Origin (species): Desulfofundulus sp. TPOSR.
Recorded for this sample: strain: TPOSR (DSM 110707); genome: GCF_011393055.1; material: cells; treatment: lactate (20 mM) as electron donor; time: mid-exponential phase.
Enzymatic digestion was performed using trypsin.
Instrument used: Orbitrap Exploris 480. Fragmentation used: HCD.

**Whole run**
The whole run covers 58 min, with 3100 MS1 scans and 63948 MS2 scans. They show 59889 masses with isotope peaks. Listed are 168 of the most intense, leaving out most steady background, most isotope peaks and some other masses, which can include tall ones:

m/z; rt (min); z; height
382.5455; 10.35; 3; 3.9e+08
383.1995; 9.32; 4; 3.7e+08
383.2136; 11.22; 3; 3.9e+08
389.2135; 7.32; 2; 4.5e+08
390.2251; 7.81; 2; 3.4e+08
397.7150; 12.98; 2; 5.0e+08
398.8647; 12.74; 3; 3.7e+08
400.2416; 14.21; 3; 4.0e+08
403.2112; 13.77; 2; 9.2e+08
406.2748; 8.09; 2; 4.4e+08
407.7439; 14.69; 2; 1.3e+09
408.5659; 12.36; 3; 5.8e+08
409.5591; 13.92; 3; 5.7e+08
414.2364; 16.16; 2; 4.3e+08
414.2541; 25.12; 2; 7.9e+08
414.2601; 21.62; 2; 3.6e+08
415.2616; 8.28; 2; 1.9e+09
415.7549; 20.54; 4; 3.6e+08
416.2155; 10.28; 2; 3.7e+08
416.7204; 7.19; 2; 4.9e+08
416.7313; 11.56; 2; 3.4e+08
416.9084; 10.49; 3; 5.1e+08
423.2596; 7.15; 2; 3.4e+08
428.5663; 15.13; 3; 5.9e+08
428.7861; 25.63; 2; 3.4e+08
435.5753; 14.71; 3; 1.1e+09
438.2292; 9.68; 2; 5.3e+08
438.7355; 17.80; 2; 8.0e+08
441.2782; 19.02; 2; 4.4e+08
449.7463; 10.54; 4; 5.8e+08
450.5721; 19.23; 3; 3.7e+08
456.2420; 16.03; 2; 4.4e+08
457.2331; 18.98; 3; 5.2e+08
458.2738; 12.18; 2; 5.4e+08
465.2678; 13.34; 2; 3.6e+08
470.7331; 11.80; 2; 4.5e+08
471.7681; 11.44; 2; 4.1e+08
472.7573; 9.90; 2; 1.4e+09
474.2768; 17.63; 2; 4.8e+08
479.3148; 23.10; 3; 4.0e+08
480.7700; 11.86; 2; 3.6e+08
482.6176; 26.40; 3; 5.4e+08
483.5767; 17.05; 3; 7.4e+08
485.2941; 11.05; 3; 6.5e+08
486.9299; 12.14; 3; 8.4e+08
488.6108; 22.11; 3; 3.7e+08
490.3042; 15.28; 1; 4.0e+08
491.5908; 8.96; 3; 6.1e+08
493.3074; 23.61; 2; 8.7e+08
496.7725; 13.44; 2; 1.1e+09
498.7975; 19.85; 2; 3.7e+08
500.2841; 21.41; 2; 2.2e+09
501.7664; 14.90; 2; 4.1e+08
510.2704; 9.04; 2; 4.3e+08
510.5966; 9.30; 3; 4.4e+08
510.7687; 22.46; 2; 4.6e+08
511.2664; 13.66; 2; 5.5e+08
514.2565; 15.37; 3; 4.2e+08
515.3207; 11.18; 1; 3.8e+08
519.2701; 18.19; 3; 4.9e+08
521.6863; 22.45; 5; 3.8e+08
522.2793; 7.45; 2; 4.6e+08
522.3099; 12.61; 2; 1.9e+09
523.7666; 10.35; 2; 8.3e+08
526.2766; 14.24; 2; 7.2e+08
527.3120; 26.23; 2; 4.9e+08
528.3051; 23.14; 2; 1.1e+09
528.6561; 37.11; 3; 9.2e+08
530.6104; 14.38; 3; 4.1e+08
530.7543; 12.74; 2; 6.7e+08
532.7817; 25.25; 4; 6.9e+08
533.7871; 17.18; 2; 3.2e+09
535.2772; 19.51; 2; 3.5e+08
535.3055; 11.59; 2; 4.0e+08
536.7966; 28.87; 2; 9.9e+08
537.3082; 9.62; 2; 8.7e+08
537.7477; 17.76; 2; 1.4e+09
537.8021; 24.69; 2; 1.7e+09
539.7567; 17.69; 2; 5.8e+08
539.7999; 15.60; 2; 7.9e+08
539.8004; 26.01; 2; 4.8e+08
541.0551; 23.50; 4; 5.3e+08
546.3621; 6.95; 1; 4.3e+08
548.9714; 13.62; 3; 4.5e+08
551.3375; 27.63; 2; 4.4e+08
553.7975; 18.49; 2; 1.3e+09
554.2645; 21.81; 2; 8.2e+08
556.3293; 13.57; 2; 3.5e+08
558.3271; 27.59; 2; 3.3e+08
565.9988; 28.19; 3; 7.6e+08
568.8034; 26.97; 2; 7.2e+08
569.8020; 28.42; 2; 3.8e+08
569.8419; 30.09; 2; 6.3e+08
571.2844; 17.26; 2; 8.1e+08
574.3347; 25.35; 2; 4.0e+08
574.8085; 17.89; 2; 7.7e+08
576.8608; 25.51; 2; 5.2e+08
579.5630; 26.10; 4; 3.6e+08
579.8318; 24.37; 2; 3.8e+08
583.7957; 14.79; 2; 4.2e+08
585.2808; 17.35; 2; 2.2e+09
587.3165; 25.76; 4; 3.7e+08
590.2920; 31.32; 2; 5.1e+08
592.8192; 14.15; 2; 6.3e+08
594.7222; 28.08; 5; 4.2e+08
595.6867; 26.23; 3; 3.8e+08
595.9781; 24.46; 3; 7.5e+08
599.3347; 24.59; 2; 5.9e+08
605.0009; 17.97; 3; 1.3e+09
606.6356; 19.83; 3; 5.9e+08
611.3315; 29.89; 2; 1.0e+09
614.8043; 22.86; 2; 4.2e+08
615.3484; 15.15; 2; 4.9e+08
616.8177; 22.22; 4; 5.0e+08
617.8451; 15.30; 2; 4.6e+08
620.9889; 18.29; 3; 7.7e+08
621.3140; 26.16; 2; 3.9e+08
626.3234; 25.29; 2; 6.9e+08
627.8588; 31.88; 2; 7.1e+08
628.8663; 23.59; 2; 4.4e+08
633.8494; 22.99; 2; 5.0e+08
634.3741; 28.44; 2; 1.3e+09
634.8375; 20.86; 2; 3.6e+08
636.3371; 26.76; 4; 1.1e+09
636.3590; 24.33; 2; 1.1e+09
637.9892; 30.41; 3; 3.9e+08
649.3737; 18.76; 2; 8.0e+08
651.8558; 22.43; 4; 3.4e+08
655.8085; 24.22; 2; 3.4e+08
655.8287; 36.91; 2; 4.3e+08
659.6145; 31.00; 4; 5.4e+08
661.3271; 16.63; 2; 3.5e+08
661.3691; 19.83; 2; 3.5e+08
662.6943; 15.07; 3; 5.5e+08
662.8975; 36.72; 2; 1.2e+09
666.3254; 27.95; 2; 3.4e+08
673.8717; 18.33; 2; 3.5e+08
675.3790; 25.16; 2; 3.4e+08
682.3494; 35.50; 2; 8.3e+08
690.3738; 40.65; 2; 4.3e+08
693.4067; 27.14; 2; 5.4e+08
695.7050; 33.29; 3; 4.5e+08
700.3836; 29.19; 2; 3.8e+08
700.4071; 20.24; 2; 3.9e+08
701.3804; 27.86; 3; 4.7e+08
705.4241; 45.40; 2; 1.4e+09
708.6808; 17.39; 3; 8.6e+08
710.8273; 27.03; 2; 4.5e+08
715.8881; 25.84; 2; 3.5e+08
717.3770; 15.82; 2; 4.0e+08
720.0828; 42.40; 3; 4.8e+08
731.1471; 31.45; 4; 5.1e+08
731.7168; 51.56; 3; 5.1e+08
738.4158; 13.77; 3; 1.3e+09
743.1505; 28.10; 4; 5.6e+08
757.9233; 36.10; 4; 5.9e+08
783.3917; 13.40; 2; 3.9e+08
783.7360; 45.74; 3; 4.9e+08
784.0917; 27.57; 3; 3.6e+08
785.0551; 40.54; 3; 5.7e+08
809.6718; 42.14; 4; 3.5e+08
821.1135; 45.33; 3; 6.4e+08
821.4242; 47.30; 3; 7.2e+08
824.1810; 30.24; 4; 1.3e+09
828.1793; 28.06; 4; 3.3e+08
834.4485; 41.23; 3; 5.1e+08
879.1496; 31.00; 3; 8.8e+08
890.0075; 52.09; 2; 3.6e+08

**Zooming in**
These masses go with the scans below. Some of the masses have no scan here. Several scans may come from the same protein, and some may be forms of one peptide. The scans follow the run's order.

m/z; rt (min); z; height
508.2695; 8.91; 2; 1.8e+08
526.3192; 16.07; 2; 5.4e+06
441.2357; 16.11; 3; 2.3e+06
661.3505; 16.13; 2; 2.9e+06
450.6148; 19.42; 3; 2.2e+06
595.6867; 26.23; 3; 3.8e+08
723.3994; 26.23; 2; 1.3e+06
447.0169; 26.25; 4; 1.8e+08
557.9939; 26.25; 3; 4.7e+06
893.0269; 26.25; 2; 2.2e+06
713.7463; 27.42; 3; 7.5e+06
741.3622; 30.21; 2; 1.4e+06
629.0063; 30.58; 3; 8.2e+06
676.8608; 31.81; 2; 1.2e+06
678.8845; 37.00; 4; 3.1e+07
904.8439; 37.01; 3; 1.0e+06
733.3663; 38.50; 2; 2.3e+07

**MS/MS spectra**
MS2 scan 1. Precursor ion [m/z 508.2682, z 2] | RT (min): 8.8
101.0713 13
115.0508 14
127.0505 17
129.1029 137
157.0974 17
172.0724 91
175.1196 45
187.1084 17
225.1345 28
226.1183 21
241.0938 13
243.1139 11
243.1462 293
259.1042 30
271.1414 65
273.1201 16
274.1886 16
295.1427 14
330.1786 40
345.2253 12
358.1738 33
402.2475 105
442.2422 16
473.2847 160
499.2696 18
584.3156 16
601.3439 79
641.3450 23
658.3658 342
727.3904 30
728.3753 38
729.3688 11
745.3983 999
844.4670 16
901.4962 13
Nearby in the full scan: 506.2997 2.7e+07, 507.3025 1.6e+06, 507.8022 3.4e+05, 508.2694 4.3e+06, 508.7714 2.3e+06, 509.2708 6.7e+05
Peptide: GGGVSGQAGAVR
Confidence in the match: very strong, 99%
Assignments:
101.0713 13 imm(Q)
115.0508 14 b2+
127.0505 17 n/a
129.1029 137 int. GV-CO
157.0974 17 int. GV
172.0724 91 b3+
175.1196 45 y1+
187.1084 17 int. VS
225.1345 28 n/a
226.1183 21 n/a
241.0938 13 n/a
243.1139 11 n/a
243.1462 293 a4+
259.1042 30 n/a
271.1414 65 b4+
273.1201 16 int. SGQ
274.1886 16 y2+
295.1427 14 n/a
330.1786 40 a5+
345.2253 12 y3+
358.1738 33 b5+
402.2475 105 y4+
442.2422 16 y10-H2O++
473.2847 160 y5+
499.2696 18 p-H2O++
584.3156 16 y6-NH3+
601.3439 79 y6+
641.3450 23 y7-NH3+
658.3658 342 y7+
727.3904 30 y8-H2O+
728.3753 38 y8-NH3+
729.3688 11 n/a
745.3983 999 y8+
844.4670 16 y9+
901.4962 13 y10+

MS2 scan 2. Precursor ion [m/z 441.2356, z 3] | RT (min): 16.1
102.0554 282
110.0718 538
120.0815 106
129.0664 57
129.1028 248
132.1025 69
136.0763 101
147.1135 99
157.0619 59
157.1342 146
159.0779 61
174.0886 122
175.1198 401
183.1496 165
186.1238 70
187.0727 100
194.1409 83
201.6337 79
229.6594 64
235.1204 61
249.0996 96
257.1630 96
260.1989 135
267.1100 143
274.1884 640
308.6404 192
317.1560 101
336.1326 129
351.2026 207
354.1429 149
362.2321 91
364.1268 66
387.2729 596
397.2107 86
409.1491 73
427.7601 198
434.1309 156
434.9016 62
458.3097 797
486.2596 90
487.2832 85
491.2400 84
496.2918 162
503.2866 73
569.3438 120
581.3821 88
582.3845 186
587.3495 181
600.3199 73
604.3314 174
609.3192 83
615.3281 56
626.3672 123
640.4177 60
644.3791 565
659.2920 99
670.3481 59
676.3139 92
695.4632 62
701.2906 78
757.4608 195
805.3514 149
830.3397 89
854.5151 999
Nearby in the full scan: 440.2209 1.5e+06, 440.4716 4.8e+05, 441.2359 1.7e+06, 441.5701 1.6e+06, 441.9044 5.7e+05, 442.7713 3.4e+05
Peptide: NSEHPLGEAIVR
Confidence in the match: very strong, 99%
Assignments:
102.0554 282 imm(E)
110.0718 538 imm(H)
120.0815 106 n/a
129.0664 57 n/a
129.1028 248 n/a
132.1025 69 n/a
136.0763 101 n/a
147.1135 99 n/a
157.0619 59 n/a
157.1342 146 n/a
159.0779 61 int. GE-CO
174.0886 122 a2+
175.1198 401 y1+
183.1496 165 n/a
186.1238 70 n/a
187.0727 100 int. GE
194.1409 83 y3++
201.6337 79 n/a
229.6594 64 y4++
235.1204 61 int. HP
249.0996 96 int. EH-H2O
257.1630 96 y2-NH3+
260.1989 135 n/a
267.1100 143 int. EH
274.1884 640 y2+
308.6404 192 n/a
317.1560 101 n/a
336.1326 129 int. SEH-H2O
351.2026 207 n/a
354.1429 149 int. SEH
362.2321 91 n/a
364.1268 66 n/a
387.2729 596 y3+
397.2107 86 int. PLGE
409.1491 73 n/a
427.7601 198 y8++
434.1309 156 n/a
434.9016 62 n/a
458.3097 797 y4+
486.2596 90 n/a
487.2832 85 y9-H2O++
491.2400 84 n/a
496.2918 162 y9++
503.2866 73 n/a
569.3438 120 y5-H2O+
581.3821 88 n/a
582.3845 186 n/a
587.3495 181 y5+
600.3199 73 n/a
604.3314 174 y11++
609.3192 83 n/a
615.3281 56 n/a
626.3672 123 y6-H2O+
640.4177 60 n/a
644.3791 565 y6+
659.2920 99 n/a
670.3481 59 n/a
676.3139 92 n/a
695.4632 62 n/a
701.2906 78 n/a
757.4608 195 y7+
805.3514 149 n/a
830.3397 89 n/a
854.5151 999 y8+

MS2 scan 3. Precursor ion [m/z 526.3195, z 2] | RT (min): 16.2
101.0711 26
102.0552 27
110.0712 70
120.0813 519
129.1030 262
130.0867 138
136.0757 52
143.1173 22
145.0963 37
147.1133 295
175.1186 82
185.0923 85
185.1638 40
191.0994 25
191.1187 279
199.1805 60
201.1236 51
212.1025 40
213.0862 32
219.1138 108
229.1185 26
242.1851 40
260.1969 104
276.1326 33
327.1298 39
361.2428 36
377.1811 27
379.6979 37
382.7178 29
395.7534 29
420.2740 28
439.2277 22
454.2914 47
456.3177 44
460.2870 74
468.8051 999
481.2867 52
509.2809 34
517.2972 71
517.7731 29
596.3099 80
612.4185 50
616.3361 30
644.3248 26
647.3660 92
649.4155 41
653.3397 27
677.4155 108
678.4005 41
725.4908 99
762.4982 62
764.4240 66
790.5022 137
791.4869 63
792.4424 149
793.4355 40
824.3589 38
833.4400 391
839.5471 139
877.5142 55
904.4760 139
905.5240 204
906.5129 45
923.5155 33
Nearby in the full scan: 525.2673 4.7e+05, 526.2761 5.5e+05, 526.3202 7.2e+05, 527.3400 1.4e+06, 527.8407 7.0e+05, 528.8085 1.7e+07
Peptide: DPNLRPVLK
Confidence in the match: very strong, 99%
Assignments:
101.0711 26 n/a
102.0552 27 n/a
110.0712 70 n/a
120.0813 519 n/a
129.1030 262 y1-H2O+
130.0867 138 y1-NH3+
136.0757 52 n/a
143.1173 22 n/a
145.0963 37 n/a
147.1133 295 y1+
175.1186 82 n/a
185.0923 85 a2+
185.1638 40 n/a
191.0994 25 n/a
191.1187 279 n/a
199.1805 60 n/a
201.1236 51 n/a
212.1025 40 int. PN
213.0862 32 b2+
219.1138 108 n/a
229.1185 26 n/a
242.1851 40 y2-H2O+
260.1969 104 y2+
276.1326 33 n/a
327.1298 39 b3+
361.2428 36 n/a
377.1811 27 n/a
379.6979 37 n/a
382.7178 29 n/a
395.7534 29 n/a
420.2740 28 y7++
439.2277 22 n/a
454.2914 47 n/a
456.3177 44 y4+
460.2870 74 y8-NH3++
468.8051 999 y8++
481.2867 52 int. PNLR
509.2809 34 n/a
517.2972 71 n/a
517.7731 29 n/a
596.3099 80 b5+
612.4185 50 y5+
616.3361 30 n/a
644.3248 26 n/a
647.3660 92 n/a
649.4155 41 n/a
653.3397 27 n/a
677.4155 108 n/a
678.4005 41 n/a
725.4908 99 y6+
762.4982 62 n/a
764.4240 66 n/a
790.5022 137 n/a
791.4869 63 n/a
792.4424 149 b7+
793.4355 40 n/a
824.3589 38 n/a
833.4400 391 n/a
839.5471 139 y7+
877.5142 55 n/a
904.4760 139 n/a
905.5240 204 b8+
906.5129 45 n/a
923.5155 33 n/a

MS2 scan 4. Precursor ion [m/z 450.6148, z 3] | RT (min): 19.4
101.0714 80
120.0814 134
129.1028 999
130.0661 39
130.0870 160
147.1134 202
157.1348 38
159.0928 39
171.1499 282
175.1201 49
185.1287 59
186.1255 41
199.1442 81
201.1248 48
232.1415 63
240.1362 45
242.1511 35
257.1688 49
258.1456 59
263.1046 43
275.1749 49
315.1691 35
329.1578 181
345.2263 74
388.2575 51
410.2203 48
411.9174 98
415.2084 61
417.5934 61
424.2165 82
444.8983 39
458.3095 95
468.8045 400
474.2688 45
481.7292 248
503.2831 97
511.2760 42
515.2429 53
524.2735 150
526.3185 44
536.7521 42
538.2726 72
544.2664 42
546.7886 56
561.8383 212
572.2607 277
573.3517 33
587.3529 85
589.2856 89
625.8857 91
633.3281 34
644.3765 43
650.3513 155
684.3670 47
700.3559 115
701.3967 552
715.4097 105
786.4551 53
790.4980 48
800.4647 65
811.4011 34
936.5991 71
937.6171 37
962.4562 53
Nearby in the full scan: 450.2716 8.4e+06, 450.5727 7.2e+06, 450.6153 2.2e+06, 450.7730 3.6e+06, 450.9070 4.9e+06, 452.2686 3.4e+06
Peptide: VKADPNLRPVLK
Confidence in the match: strong, 90%
Assignments:
101.0714 80 n/a
120.0814 134 n/a
129.1028 999 y1-H2O+
130.0661 39 n/a
130.0870 160 y1-NH3+
147.1134 202 y1+
157.1348 38 n/a
159.0928 39 n/a
171.1499 282 n/a
175.1201 49 n/a
185.1287 59 n/a
186.1255 41 n/a
199.1442 81 n/a
201.1248 48 n/a
232.1415 63 n/a
240.1362 45 n/a
242.1511 35 n/a
257.1688 49 n/a
258.1456 59 n/a
263.1046 43 n/a
275.1749 49 n/a
315.1691 35 n/a
329.1578 181 n/a
345.2263 74 n/a
388.2575 51 n/a
410.2203 48 n/a
411.9174 98 n/a
415.2084 61 n/a
417.5934 61 y11+++
424.2165 82 n/a
444.8983 39 n/a
458.3095 95 n/a
468.8045 400 y8++
474.2688 45 n/a
481.7292 248 n/a
503.2831 97 n/a
511.2760 42 n/a
515.2429 53 n/a
524.2735 150 n/a
526.3185 44 y9++
536.7521 42 n/a
538.2726 72 n/a
544.2664 42 n/a
546.7886 56 n/a
561.8383 212 y10++
572.2607 277 n/a
573.3517 33 n/a
587.3529 85 n/a
589.2856 89 n/a
625.8857 91 y11++
633.3281 34 n/a
644.3765 43 n/a
650.3513 155 n/a
684.3670 47 n/a
700.3559 115 n/a
701.3967 552 n/a
715.4097 105 n/a
786.4551 53 n/a
790.4980 48 n/a
800.4647 65 n/a
811.4011 34 n/a
936.5991 71 y8+
937.6171 37 n/a
962.4562 53 n/a

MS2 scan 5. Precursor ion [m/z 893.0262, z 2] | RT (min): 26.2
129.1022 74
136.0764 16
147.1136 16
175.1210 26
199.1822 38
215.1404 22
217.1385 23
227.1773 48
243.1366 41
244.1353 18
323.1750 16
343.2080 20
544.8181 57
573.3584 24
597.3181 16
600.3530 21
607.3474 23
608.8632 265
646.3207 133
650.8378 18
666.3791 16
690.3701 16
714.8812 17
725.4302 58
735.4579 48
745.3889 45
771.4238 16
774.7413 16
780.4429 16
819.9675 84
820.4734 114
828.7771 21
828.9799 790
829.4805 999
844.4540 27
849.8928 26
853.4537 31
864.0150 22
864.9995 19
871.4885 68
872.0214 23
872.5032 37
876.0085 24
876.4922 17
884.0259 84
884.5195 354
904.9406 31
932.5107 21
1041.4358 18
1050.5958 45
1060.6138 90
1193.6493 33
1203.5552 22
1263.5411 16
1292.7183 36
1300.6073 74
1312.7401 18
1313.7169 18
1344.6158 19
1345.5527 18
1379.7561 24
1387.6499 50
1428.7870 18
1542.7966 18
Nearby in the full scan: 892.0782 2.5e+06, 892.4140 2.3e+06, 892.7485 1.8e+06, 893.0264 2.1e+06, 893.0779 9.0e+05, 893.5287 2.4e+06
Peptide: IIINDRPVEVYLGRK
Confidence in the match: very strong, 99%
Assignments:
129.1022 74 y1-H2O+
136.0764 16 imm(Y)
147.1136 16 y1+
175.1210 26 n/a
199.1822 38 a2+
215.1404 22 n/a
217.1385 23 n/a
227.1773 48 b2+
243.1366 41 n/a
244.1353 18 n/a
323.1750 16 n/a
343.2080 20 y3-NH3+
544.8181 57 n/a
573.3584 24 n/a
597.3181 16 n/a
600.3530 21 y10-NH3++
607.3474 23 n/a
608.8632 265 y10++
646.3207 133 n/a
650.8378 18 n/a
666.3791 16 y11++
690.3701 16 n/a
714.8812 17 y12-NH3++
725.4302 58 b6+
735.4579 48 y6+
745.3889 45 n/a
771.4238 16 y13-NH3++
774.7413 16 n/a
780.4429 16 n/a
819.9675 84 b14++
820.4734 114 b14++ M+1
828.7771 21 n/a
828.9799 790 n/a
829.4805 999 n/a
844.4540 27 n/a
849.8928 26 n/a
853.4537 31 n/a
864.0150 22 n/a
864.9995 19 n/a
871.4885 68 n/a
872.0214 23 n/a
872.5032 37 n/a
876.0085 24 n/a
876.4922 17 n/a
884.0259 84 p-H2O++
884.5195 354 p-NH3++
904.9406 31 n/a
932.5107 21 n/a
1041.4358 18 n/a
1050.5958 45 b9+
1060.6138 90 y9+
1193.6493 33 n/a
1203.5552 22 n/a
1263.5411 16 n/a
1292.7183 36 n/a
1300.6073 74 n/a
1312.7401 18 b11+
1313.7169 18 y11-H2O+
1344.6158 19 n/a
1345.5527 18 n/a
1379.7561 24 n/a
1387.6499 50 n/a
1428.7870 18 y12-NH3+
1542.7966 18 n/a

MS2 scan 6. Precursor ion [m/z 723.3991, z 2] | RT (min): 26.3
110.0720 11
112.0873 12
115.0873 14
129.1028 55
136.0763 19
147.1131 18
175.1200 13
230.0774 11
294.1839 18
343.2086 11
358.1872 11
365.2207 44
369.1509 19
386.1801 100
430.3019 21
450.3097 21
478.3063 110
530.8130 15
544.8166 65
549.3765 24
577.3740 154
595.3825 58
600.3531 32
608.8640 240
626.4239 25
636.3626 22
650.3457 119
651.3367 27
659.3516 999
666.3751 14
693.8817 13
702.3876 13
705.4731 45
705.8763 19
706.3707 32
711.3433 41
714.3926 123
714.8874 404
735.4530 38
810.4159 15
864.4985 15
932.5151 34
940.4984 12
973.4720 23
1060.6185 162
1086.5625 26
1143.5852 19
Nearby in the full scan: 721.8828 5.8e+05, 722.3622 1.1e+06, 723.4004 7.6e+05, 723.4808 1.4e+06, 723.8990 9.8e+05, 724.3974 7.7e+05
Relative to scan 5, this peptide measures about 339.25 Da lighter. The two peak together, so the shorter may have broken off the longer in the ion source. Recurring here: scan 5's y1+, y6+, y9+, y10++ and y11++. Shifted by that mass, divided by the ion's charge: scan 5's b6+ to 386.1801 (b3+ here), b9+ to 711.3433 (b6+ here), b11+ to 973.4720 (b8+ here), b14++ to 650.3457 (b11++ here).
Peptide: NDRPVEVYLGRK
Confidence in the match: very strong, 99%
Assignments:
110.0720 11 n/a
112.0873 12 imm(R-NH3)
115.0873 14 n/a
129.1028 55 y1-H2O+
136.0763 19 imm(Y)
147.1131 18 y1+
175.1200 13 n/a
230.0774 11 b2+
294.1839 18 n/a
343.2086 11 y3-NH3+
358.1872 11 a3+
365.2207 44 n/a
369.1509 19 b3-NH3+
386.1801 100 b3+
430.3019 21 n/a
450.3097 21 n/a
478.3063 110 n/a
530.8130 15 y9++
544.8166 65 n/a
549.3765 24 n/a
577.3740 154 n/a
595.3825 58 n/a
600.3531 32 y10-NH3++
608.8640 240 y10++
626.4239 25 n/a
636.3626 22 n/a
650.3457 119 b11++
651.3367 27 n/a
659.3516 999 n/a
666.3751 14 y11++
693.8817 13 n/a
702.3876 13 n/a
705.4731 45 n/a
705.8763 19 n/a
706.3707 32 n/a
711.3433 41 b6+
714.3926 123 p-H2O++
714.8874 404 p-NH3++
735.4530 38 y6+
810.4159 15 b7+
864.4985 15 y7+
932.5151 34 n/a
940.4984 12 n/a
973.4720 23 b8+
1060.6185 162 y9+
1086.5625 26 b9+
1143.5852 19 b10+

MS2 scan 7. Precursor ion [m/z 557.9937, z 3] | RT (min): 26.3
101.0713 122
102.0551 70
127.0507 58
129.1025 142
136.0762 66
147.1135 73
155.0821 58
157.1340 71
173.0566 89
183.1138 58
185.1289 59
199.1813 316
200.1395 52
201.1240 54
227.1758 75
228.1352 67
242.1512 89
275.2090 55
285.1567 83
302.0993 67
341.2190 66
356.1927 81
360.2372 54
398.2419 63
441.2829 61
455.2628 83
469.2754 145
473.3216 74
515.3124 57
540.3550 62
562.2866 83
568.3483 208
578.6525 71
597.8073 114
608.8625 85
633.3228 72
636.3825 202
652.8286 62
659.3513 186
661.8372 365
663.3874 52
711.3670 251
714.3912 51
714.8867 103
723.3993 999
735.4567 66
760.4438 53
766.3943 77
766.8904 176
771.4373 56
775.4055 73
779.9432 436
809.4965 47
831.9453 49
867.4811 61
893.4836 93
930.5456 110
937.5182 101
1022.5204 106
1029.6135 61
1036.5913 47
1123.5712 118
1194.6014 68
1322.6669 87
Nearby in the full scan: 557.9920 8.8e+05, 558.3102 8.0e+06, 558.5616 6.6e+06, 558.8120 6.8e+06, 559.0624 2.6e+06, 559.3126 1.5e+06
Relative to scan 5, this peptide measures about 113.08 Da lighter. The two peak together, so the shorter may have broken off the longer in the ion source. Shared peaks include scan 5's b2+, y1+, y6+ and y10++. Moved by the same mass: scan 5's b9+ to 937.5182 (b8+ here).
Peptide: IINDRPVEVYLGRK
Confidence in the match: very strong, 99%
Assignments:
101.0713 122 n/a
102.0551 70 imm(E)
127.0507 58 n/a
129.1025 142 y1-H2O+
136.0762 66 imm(Y)
147.1135 73 y1+
155.0821 58 n/a
157.1340 71 n/a
173.0566 89 n/a
183.1138 58 n/a
185.1289 59 n/a
199.1813 316 a2+
200.1395 52 n/a
201.1240 54 n/a
227.1758 75 b2+
228.1352 67 n/a
242.1512 89 n/a
275.2090 55 n/a
285.1567 83 n/a
302.0993 67 n/a
341.2190 66 b3+
356.1927 81 n/a
360.2372 54 y3+
398.2419 63 n/a
441.2829 61 n/a
455.2628 83 n/a
469.2754 145 n/a
473.3216 74 y4+
515.3124 57 n/a
540.3550 62 n/a
562.2866 83 n/a
568.3483 208 n/a
578.6525 71 n/a
597.8073 114 n/a
608.8625 85 y10++
633.3228 72 n/a
636.3825 202 y5+
652.8286 62 n/a
659.3513 186 n/a
661.8372 365 n/a
663.3874 52 n/a
711.3670 251 n/a
714.3912 51 y12-H2O++
714.8867 103 y12-NH3++
723.3993 999 y12++
735.4567 66 y6+
760.4438 53 n/a
766.3943 77 n/a
766.8904 176 n/a
771.4373 56 y13-NH3++
775.4055 73 n/a
779.9432 436 y13++
809.4965 47 n/a
831.9453 49 n/a
867.4811 61 n/a
893.4836 93 n/a
930.5456 110 n/a
937.5182 101 b8+
1022.5204 106 n/a
1029.6135 61 n/a
1036.5913 47 b9+
1123.5712 118 n/a
1194.6014 68 n/a
1322.6669 87 n/a

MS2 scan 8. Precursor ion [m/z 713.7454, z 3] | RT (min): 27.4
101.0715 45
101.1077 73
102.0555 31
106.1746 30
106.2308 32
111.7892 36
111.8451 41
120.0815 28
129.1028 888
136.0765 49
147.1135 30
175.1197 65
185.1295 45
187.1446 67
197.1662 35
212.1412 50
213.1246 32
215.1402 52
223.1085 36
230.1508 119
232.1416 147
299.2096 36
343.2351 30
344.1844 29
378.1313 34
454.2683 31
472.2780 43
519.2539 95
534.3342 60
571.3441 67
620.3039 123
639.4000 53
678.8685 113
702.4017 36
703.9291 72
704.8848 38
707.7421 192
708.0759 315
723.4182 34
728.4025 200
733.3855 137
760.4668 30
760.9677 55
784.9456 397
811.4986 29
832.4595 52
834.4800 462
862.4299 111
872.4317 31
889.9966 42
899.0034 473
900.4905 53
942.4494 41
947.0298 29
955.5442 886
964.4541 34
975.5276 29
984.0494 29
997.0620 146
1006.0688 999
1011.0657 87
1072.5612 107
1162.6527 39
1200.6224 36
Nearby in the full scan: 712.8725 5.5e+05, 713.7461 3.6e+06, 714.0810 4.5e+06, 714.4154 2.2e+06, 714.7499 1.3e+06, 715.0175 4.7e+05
Peptide: KTLEVLVRQPLELTGTEGR
Confidence in the match: very strong, 99%
Assignments:
101.0715 45 imm(Q)
101.1077 73 a1+
102.0555 31 imm(E)
106.1746 30 n/a
106.2308 32 n/a
111.7892 36 n/a
111.8451 41 n/a
120.0815 28 n/a
129.1028 888 n/a
136.0765 49 n/a
147.1135 30 n/a
175.1197 65 y1+
185.1295 45 n/a
187.1446 67 int. TL-CO
197.1662 35 n/a
212.1412 50 b2-H2O+
213.1246 32 b2-NH3+
215.1402 52 int. TL
223.1085 36 y4-NH3++
230.1508 119 b2+
232.1416 147 y2+
299.2096 36 n/a
343.2351 30 b3+
344.1844 29 int. TLE
378.1313 34 n/a
454.2683 31 b4-H2O+
472.2780 43 b4+
519.2539 95 y5+
534.3342 60 b9++
571.3441 67 b5+
620.3039 123 y6+
639.4000 53 b11++
678.8685 113 y12++
702.4017 36 n/a
703.9291 72 b12++
704.8848 38 n/a
707.7421 192 p-H2O+++
708.0759 315 p-NH3+++
723.4182 34 n/a
728.4025 200 y13++
733.3855 137 y7+
760.4668 30 b13++
760.9677 55 n/a
784.9456 397 y14++
811.4986 29 n/a
832.4595 52 n/a
834.4800 462 y15++
862.4299 111 y8+
872.4317 31 n/a
889.9966 42 y16-H2O++
899.0034 473 y16++
900.4905 53 n/a
942.4494 41 n/a
947.0298 29 y17-NH3++
955.5442 886 y17++
964.4541 34 n/a
975.5276 29 n/a
984.0494 29 n/a
997.0620 146 y18-H2O++
1006.0688 999 y18++
1011.0657 87 n/a
1072.5612 107 y10+
1162.6527 39 n/a
1200.6224 36 y11+

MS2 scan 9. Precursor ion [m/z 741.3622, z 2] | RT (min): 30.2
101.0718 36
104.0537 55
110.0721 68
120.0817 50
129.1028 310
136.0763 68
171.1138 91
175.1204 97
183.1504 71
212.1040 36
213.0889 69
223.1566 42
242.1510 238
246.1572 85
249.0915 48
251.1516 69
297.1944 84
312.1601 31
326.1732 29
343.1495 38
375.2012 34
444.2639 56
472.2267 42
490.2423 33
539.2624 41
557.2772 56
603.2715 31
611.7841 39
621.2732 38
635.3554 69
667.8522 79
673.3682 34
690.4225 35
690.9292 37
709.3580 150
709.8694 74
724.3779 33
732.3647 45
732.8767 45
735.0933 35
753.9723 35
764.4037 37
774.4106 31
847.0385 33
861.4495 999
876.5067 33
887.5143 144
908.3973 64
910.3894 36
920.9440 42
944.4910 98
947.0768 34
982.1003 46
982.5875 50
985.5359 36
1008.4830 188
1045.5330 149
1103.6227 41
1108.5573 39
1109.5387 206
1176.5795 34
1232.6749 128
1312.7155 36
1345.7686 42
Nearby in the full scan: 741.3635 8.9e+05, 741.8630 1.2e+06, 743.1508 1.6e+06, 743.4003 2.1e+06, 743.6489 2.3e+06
Peptide: LGAMTM(+15.99)PEFLEAR
Confidence in the match: very strong, 99%
Assignments:
101.0718 36 n/a
104.0537 55 imm(M)
110.0721 68 n/a
120.0817 50 imm(F)
129.1028 310 n/a
136.0763 68 n/a
171.1138 91 b2+
175.1204 97 y1+
183.1504 71 n/a
212.1040 36 n/a
213.0889 69 n/a
223.1566 42 n/a
242.1510 238 b3+
246.1572 85 y2+
249.0915 48 int. TM(+15.99)
251.1516 69 n/a
297.1944 84 n/a
312.1601 31 n/a
326.1732 29 n/a
343.1495 38 n/a
375.2012 34 y3+
444.2639 56 n/a
472.2267 42 n/a
490.2423 33 n/a
539.2624 41 n/a
557.2772 56 b6-CH4SO+
603.2715 31 b6-H2O+
611.7841 39 y10-H2O++
621.2732 38 b6+
635.3554 69 y5+
667.8522 79 n/a
673.3682 34 n/a
690.4225 35 n/a
690.9292 37 n/a
709.3580 150 n/a
709.8694 74 n/a
724.3779 33 n/a
732.3647 45 p-H2O++
732.8767 45 n/a
735.0933 35 n/a
753.9723 35 n/a
764.4037 37 y6+
774.4106 31 n/a
847.0385 33 n/a
861.4495 999 y7+
876.5067 33 n/a
887.5143 144 n/a
908.3973 64 n/a
910.3894 36 n/a
920.9440 42 n/a
944.4910 98 y8-CH4SO+
947.0768 34 n/a
982.1003 46 n/a
982.5875 50 n/a
985.5359 36 n/a
1008.4830 188 y8+
1045.5330 149 y9-CH4SO+
1103.6227 41 n/a
1108.5573 39 n/a
1109.5387 206 y9+
1176.5795 34 y10-CH4SO+
1232.6749 128 n/a
1312.7155 36 n/a
1345.7686 42 n/a

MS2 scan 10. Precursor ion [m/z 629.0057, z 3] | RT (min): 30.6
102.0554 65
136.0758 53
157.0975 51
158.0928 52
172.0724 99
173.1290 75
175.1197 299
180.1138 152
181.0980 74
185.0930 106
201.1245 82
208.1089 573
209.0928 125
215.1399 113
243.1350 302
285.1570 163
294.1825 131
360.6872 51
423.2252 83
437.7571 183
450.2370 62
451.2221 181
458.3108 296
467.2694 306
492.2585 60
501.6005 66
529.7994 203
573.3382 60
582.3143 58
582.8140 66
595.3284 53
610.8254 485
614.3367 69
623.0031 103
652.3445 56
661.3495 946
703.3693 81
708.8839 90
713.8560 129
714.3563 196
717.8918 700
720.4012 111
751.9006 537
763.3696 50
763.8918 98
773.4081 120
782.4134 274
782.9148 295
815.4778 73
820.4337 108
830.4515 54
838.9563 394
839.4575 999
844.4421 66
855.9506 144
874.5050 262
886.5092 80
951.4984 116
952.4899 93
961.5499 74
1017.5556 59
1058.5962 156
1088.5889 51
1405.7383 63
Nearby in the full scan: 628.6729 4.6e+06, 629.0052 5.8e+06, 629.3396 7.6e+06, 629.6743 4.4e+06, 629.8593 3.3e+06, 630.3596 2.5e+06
Peptide: (-17.03)-QPLELTGTEGRFDVLAR
Confidence in the match: strong, 90%
Assignments:
102.0554 65 imm(E)
136.0758 53 n/a
157.0975 51 n/a
158.0928 52 y1-NH3+
172.0724 99 n/a
173.1290 75 n/a
175.1197 299 y1+
180.1138 152 n/a
181.0980 74 a2+
185.0930 106 n/a
201.1245 82 n/a
208.1089 573 n/a
209.0928 125 b2+
215.1399 113 int. LT
243.1350 302 int. LE
285.1570 163 n/a
294.1825 131 a3+
360.6872 51 n/a
423.2252 83 a4+
437.7571 183 n/a
450.2370 62 n/a
451.2221 181 b4+
458.3108 296 y4+
467.2694 306 y8++
492.2585 60 n/a
501.6005 66 n/a
529.7994 203 n/a
573.3382 60 y5+
582.3143 58 y10++
582.8140 66 y10++ M+1
595.3284 53 n/a
610.8254 485 y11++
614.3367 69 n/a
623.0031 103 p-H2O+++
652.3445 56 y12-H2O++
661.3495 946 y12++
703.3693 81 n/a
708.8839 90 y13-H2O++
713.8560 129 n/a
714.3563 196 n/a
717.8918 700 y13++
720.4012 111 y6+
751.9006 537 n/a
763.3696 50 n/a
763.8918 98 n/a
773.4081 120 y14-H2O++
782.4134 274 y14++
782.9148 295 y14++ M+1
815.4778 73 n/a
820.4337 108 n/a
830.4515 54 n/a
838.9563 394 y15++
839.4575 999 n/a
844.4421 66 n/a
855.9506 144 b16++
874.5050 262 n/a
886.5092 80 n/a
951.4984 116 n/a
952.4899 93 n/a
961.5499 74 n/a
1017.5556 59 n/a
1058.5962 156 n/a
1088.5889 51 n/a
1405.7383 63 n/a

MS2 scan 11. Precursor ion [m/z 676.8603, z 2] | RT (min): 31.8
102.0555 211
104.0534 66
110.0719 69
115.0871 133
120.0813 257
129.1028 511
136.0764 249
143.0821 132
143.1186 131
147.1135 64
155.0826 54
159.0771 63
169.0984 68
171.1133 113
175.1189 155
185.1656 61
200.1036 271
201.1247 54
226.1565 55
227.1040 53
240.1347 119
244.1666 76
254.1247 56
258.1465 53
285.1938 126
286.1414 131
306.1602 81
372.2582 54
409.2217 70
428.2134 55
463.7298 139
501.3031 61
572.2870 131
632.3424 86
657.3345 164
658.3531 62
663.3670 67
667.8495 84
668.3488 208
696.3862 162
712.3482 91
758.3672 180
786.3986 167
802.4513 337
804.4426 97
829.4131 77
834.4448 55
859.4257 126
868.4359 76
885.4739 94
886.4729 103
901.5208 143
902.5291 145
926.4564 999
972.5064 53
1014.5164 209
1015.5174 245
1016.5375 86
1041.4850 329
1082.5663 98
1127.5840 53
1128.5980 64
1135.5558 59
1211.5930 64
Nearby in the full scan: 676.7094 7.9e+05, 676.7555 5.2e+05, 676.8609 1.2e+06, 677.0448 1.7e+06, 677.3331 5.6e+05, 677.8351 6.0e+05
Peptide: NRTLGDFFLGGR
Confidence in the match: strong, 90%
Assignments:
102.0555 211 n/a
104.0534 66 n/a
110.0719 69 n/a
115.0871 133 n/a
120.0813 257 imm(F)
129.1028 511 n/a
136.0764 249 n/a
143.0821 132 n/a
143.1186 131 n/a
147.1135 64 n/a
155.0826 54 n/a
159.0771 63 n/a
169.0984 68 n/a
171.1133 113 n/a
175.1189 155 y1+
185.1656 61 n/a
200.1036 271 n/a
201.1247 54 n/a
226.1565 55 n/a
227.1040 53 n/a
240.1347 119 n/a
244.1666 76 n/a
254.1247 56 b2-NH3+
258.1465 53 n/a
285.1938 126 n/a
286.1414 131 n/a
306.1602 81 n/a
372.2582 54 n/a
409.2217 70 n/a
428.2134 55 n/a
463.7298 139 n/a
501.3031 61 n/a
572.2870 131 n/a
632.3424 86 n/a
657.3345 164 b6+
658.3531 62 n/a
663.3670 67 n/a
667.8495 84 p-H2O++
668.3488 208 p-NH3++
696.3862 162 y6+
712.3482 91 n/a
758.3672 180 n/a
786.3986 167 b7-H2O+
802.4513 337 n/a
804.4426 97 n/a
829.4131 77 n/a
834.4448 55 n/a
859.4257 126 n/a
868.4359 76 y8+
885.4739 94 n/a
886.4729 103 n/a
901.5208 143 n/a
902.5291 145 n/a
926.4564 999 n/a
972.5064 53 n/a
1014.5164 209 n/a
1015.5174 245 n/a
1016.5375 86 n/a
1041.4850 329 n/a
1082.5663 98 y10+
1127.5840 53 n/a
1128.5980 64 n/a
1135.5558 59 n/a
1211.5930 64 n/a

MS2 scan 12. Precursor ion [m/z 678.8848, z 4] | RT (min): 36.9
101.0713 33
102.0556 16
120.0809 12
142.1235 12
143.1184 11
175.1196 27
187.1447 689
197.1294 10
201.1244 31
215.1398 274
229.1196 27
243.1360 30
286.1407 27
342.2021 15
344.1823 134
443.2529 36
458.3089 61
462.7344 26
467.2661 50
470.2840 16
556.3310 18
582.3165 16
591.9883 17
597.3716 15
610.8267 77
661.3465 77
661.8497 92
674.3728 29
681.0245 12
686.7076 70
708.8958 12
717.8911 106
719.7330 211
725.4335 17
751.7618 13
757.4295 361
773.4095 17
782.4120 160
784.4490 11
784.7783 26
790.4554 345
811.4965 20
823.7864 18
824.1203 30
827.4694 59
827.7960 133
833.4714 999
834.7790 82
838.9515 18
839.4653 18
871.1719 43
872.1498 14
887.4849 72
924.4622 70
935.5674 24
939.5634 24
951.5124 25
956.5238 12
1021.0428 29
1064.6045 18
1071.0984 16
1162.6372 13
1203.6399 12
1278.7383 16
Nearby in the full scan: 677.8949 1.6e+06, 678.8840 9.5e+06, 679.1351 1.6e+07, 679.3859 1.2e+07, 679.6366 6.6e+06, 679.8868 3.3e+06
Compared with scan 10, the neutral mass is about 827.51 Da heavier. Recurring here: scan 10's y4+, y8++, y10++, y11++, y12++, y13++, y14++ and y15++. Shifted by that mass: scan 10's b4+ to 1278.7383 (b11+ here).
Peptide: TLEVLVRQPLELTGTEGRFDVLAR
Confidence in the match: very strong, 99%
Assignments:
101.0713 33 imm(Q)
102.0556 16 imm(E)
120.0809 12 imm(F)
142.1235 12 n/a
143.1184 11 n/a
175.1196 27 y1+
187.1447 689 a2+
197.1294 10 b2-H2O+
201.1244 31 int. EV-CO
215.1398 274 b2+
229.1196 27 int. EV
243.1360 30 int. LE
286.1407 27 n/a
342.2021 15 int. LEV
344.1823 134 b3+
443.2529 36 b4+
458.3089 61 y4+
462.7344 26 n/a
467.2661 50 y8++
470.2840 16 b8++
556.3310 18 b5+
582.3165 16 y10++
591.9883 17 y16+++
597.3716 15 n/a
610.8267 77 y11++
661.3465 77 y12++
661.8497 92 y12++ M+1
674.3728 29 p-H2O++++
681.0245 12 n/a
686.7076 70 y18+++
708.8958 12 y13-H2O++
717.8911 106 y13++
719.7330 211 y19+++
725.4335 17 n/a
751.7618 13 n/a
757.4295 361 y20+++
773.4095 17 y14-H2O++
782.4120 160 y14++
784.4490 11 n/a
784.7783 26 n/a
790.4554 345 y21+++
811.4965 20 b7+
823.7864 18 n/a
824.1203 30 n/a
827.4694 59 n/a
827.7960 133 n/a
833.4714 999 y22+++
834.7790 82 n/a
838.9515 18 y15++
839.4653 18 n/a
871.1719 43 y23+++
872.1498 14 n/a
887.4849 72 y16++
924.4622 70 n/a
935.5674 24 n/a
939.5634 24 b8+
951.5124 25 y17++
956.5238 12 n/a
1021.0428 29 y18-NH3++
1064.6045 18 n/a
1071.0984 16 n/a
1162.6372 13 n/a
1203.6399 12 n/a
1278.7383 16 b11+

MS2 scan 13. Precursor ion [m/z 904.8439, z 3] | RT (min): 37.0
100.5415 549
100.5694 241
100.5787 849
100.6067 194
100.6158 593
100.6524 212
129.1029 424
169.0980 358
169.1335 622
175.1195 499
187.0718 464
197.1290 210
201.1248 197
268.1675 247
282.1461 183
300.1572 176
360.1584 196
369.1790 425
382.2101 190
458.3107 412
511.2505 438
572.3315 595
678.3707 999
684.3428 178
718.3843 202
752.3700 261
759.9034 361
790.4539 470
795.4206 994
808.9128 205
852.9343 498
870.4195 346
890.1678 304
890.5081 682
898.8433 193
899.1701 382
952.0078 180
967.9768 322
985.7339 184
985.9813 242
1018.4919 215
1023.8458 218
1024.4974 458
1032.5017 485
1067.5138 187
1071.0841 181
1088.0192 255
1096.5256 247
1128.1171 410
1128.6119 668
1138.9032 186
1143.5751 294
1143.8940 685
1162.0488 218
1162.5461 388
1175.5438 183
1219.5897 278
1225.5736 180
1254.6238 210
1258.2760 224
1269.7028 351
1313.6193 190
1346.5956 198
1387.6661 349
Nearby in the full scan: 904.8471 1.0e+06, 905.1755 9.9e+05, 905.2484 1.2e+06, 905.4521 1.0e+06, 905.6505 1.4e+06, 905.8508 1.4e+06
The same neutral mass as scan 12, in a different charge state and at about the same time. The peaks in common include that scan's y1+, y4+ and y21+++.
Peptide: TLEVLVRQPLELTGTEGRFDVLAR
Confidence in the match: weak, 60%
Alternatives: another sequence or form (weak, 40%)
Assignments:
100.5415 549 n/a
100.5694 241 n/a
100.5787 849 n/a
100.6067 194 n/a
100.6158 593 n/a
100.6524 212 n/a
129.1029 424 n/a
169.0980 358 n/a
169.1335 622 n/a
175.1195 499 y1+
187.0718 464 n/a
197.1290 210 b2-H2O+
201.1248 197 n/a
268.1675 247 n/a
282.1461 183 n/a
300.1572 176 n/a
360.1584 196 n/a
369.1790 425 n/a
382.2101 190 n/a
458.3107 412 y4+
511.2505 438 n/a
572.3315 595 n/a
678.3707 999 n/a
684.3428 178 n/a
718.3843 202 n/a
752.3700 261 n/a
759.9034 361 n/a
790.4539 470 y21+++
795.4206 994 n/a
808.9128 205 n/a
852.9343 498 n/a
870.4195 346 n/a
890.1678 304 n/a
890.5081 682 b16++
898.8433 193 p-H2O+++
899.1701 382 p-NH3+++
952.0078 180 n/a
967.9768 322 n/a
985.7339 184 n/a
985.9813 242 n/a
1018.4919 215 n/a
1023.8458 218 n/a
1024.4974 458 n/a
1032.5017 485 n/a
1067.5138 187 n/a
1071.0841 181 n/a
1088.0192 255 n/a
1096.5256 247 n/a
1128.1171 410 b20++
1128.6119 668 b20++ M+1
1138.9032 186 n/a
1143.5751 294 n/a
1143.8940 685 n/a
1162.0488 218 n/a
1162.5461 388 n/a
1175.5438 183 n/a
1219.5897 278 n/a
1225.5736 180 n/a
1254.6238 210 n/a
1258.2760 224 n/a
1269.7028 351 b23++
1313.6193 190 n/a
1346.5956 198 n/a
1387.6661 349 n/a

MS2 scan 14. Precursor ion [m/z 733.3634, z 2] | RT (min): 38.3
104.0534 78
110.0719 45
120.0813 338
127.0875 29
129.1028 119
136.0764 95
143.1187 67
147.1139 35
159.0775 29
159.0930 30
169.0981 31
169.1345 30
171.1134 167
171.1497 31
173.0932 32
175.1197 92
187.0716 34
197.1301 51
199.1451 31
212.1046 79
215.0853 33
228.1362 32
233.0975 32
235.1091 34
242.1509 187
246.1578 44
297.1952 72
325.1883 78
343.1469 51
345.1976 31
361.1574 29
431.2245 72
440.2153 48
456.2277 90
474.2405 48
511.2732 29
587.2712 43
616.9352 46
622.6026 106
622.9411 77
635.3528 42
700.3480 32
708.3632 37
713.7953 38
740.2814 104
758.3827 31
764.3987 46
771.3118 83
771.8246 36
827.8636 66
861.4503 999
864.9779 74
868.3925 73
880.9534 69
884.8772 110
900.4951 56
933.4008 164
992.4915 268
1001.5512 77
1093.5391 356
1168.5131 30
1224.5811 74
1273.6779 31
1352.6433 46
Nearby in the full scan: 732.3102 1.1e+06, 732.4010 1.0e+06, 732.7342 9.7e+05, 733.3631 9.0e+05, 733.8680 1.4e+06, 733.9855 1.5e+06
Against scan 9, this peptide measures about 16.00 Da lighter. Shared peaks include scan 9's b2+, b3+, y1+, y2+, y5+, y6+ and y7+. Shifted by that mass: scan 9's y8+ to 992.4915, y9+ to 1093.5391.
Peptide: LGAMTMPEFLEAR
Confidence in the match: very strong, 99%
Assignments:
104.0534 78 imm(M)
110.0719 45 n/a
120.0813 338 imm(F)
127.0875 29 n/a
129.1028 119 n/a
136.0764 95 n/a
143.1187 67 a2+
147.1139 35 n/a
159.0775 29 n/a
159.0930 30 n/a
169.0981 31 n/a
169.1345 30 n/a
171.1134 167 b2+
171.1497 31 n/a
173.0932 32 n/a
175.1197 92 y1+
187.0716 34 n/a
197.1301 51 n/a
199.1451 31 n/a
212.1046 79 n/a
215.0853 33 int. MT-H2O
228.1362 32 n/a
233.0975 32 int. MT
235.1091 34 n/a
242.1509 187 b3+
246.1578 44 y2+
297.1952 72 n/a
325.1883 78 n/a
343.1469 51 n/a
345.1976 31 n/a
361.1574 29 int. GAMT
431.2245 72 y7++
440.2153 48 n/a
456.2277 90 b5-H2O+
474.2405 48 b5+
511.2732 29 n/a
587.2712 43 b6-H2O+
616.9352 46 n/a
622.6026 106 n/a
622.9411 77 n/a
635.3528 42 y5+
700.3480 32 n/a
708.3632 37 n/a
713.7953 38 n/a
740.2814 104 n/a
758.3827 31 n/a
764.3987 46 y6+
771.3118 83 n/a
771.8246 36 n/a
827.8636 66 n/a
861.4503 999 y7+
864.9779 74 n/a
868.3925 73 n/a
880.9534 69 n/a
884.8772 110 n/a
900.4951 56 n/a
933.4008 164 n/a
992.4915 268 y8+
1001.5512 77 n/a
1093.5391 356 y9+
1168.5131 30 n/a
1224.5811 74 y10+
1273.6779 31 n/a
1352.6433 46 y12+

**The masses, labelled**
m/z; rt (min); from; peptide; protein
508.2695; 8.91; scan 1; GGGVSGQAGAVR; rpsI
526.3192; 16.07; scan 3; DPNLRPVLK; rpsI
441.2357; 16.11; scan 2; NSEHPLGEAIVR; Copper-exporting P-type ATPase (A0A1M6A907)
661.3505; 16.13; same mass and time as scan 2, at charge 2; NSEHPLGEAIVR; Copper-exporting P-type ATPase (A0A1M6A907)
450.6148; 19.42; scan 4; VKADPNLRPVLK; rpsI
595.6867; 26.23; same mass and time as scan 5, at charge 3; IIINDRPVEVYLGRK; rpsI
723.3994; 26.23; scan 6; NDRPVEVYLGRK; rpsI
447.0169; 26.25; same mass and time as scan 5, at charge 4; IIINDRPVEVYLGRK; rpsI
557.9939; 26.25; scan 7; IINDRPVEVYLGRK; rpsI
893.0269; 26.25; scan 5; IIINDRPVEVYLGRK; rpsI
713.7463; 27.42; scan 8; KTLEVLVRQPLELTGTEGR; rpsI
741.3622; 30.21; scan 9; LGAMTM(+15.99)PEFLEAR; Solute:Na+ symporter, SSS family (A0A1M6KAJ2)
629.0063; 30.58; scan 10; (-17.03)-QPLELTGTEGRFDVLAR; rpsI
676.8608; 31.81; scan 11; NRTLGDFFLGGR; Solute:Na+ symporter, SSS family (A0A1M6KAJ2)
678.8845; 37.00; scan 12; TLEVLVRQPLELTGTEGRFDVLAR; rpsI
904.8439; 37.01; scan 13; TLEVLVRQPLELTGTEGRFDVLAR (uncertain); rpsI, if the peptide is right
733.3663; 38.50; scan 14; LGAMTMPEFLEAR; Solute:Na+ symporter, SSS family (A0A1M6KAJ2)

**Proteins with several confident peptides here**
- Scans 1, 3, 4, 5, 6, 7, 8, 10 and 12: 9 peptides of Small ribosomal subunit protein uS9 (rpsI, A0A1M6GB14, Desulfofundulus thermosubterraneus). These scans cover residues 28-66, 69-80 and 88-99 of its 130 residues. Scan 13 may belong here too.
- Scans 9, 11 and 14: 2 peptides of Solute:Na+ symporter, SSS family (SAMN02745219_02828, A0A1M6KAJ2, Desulfofundulus thermosubterraneus). These scans cover residues 24-35 and 101-113 of its 506 residues.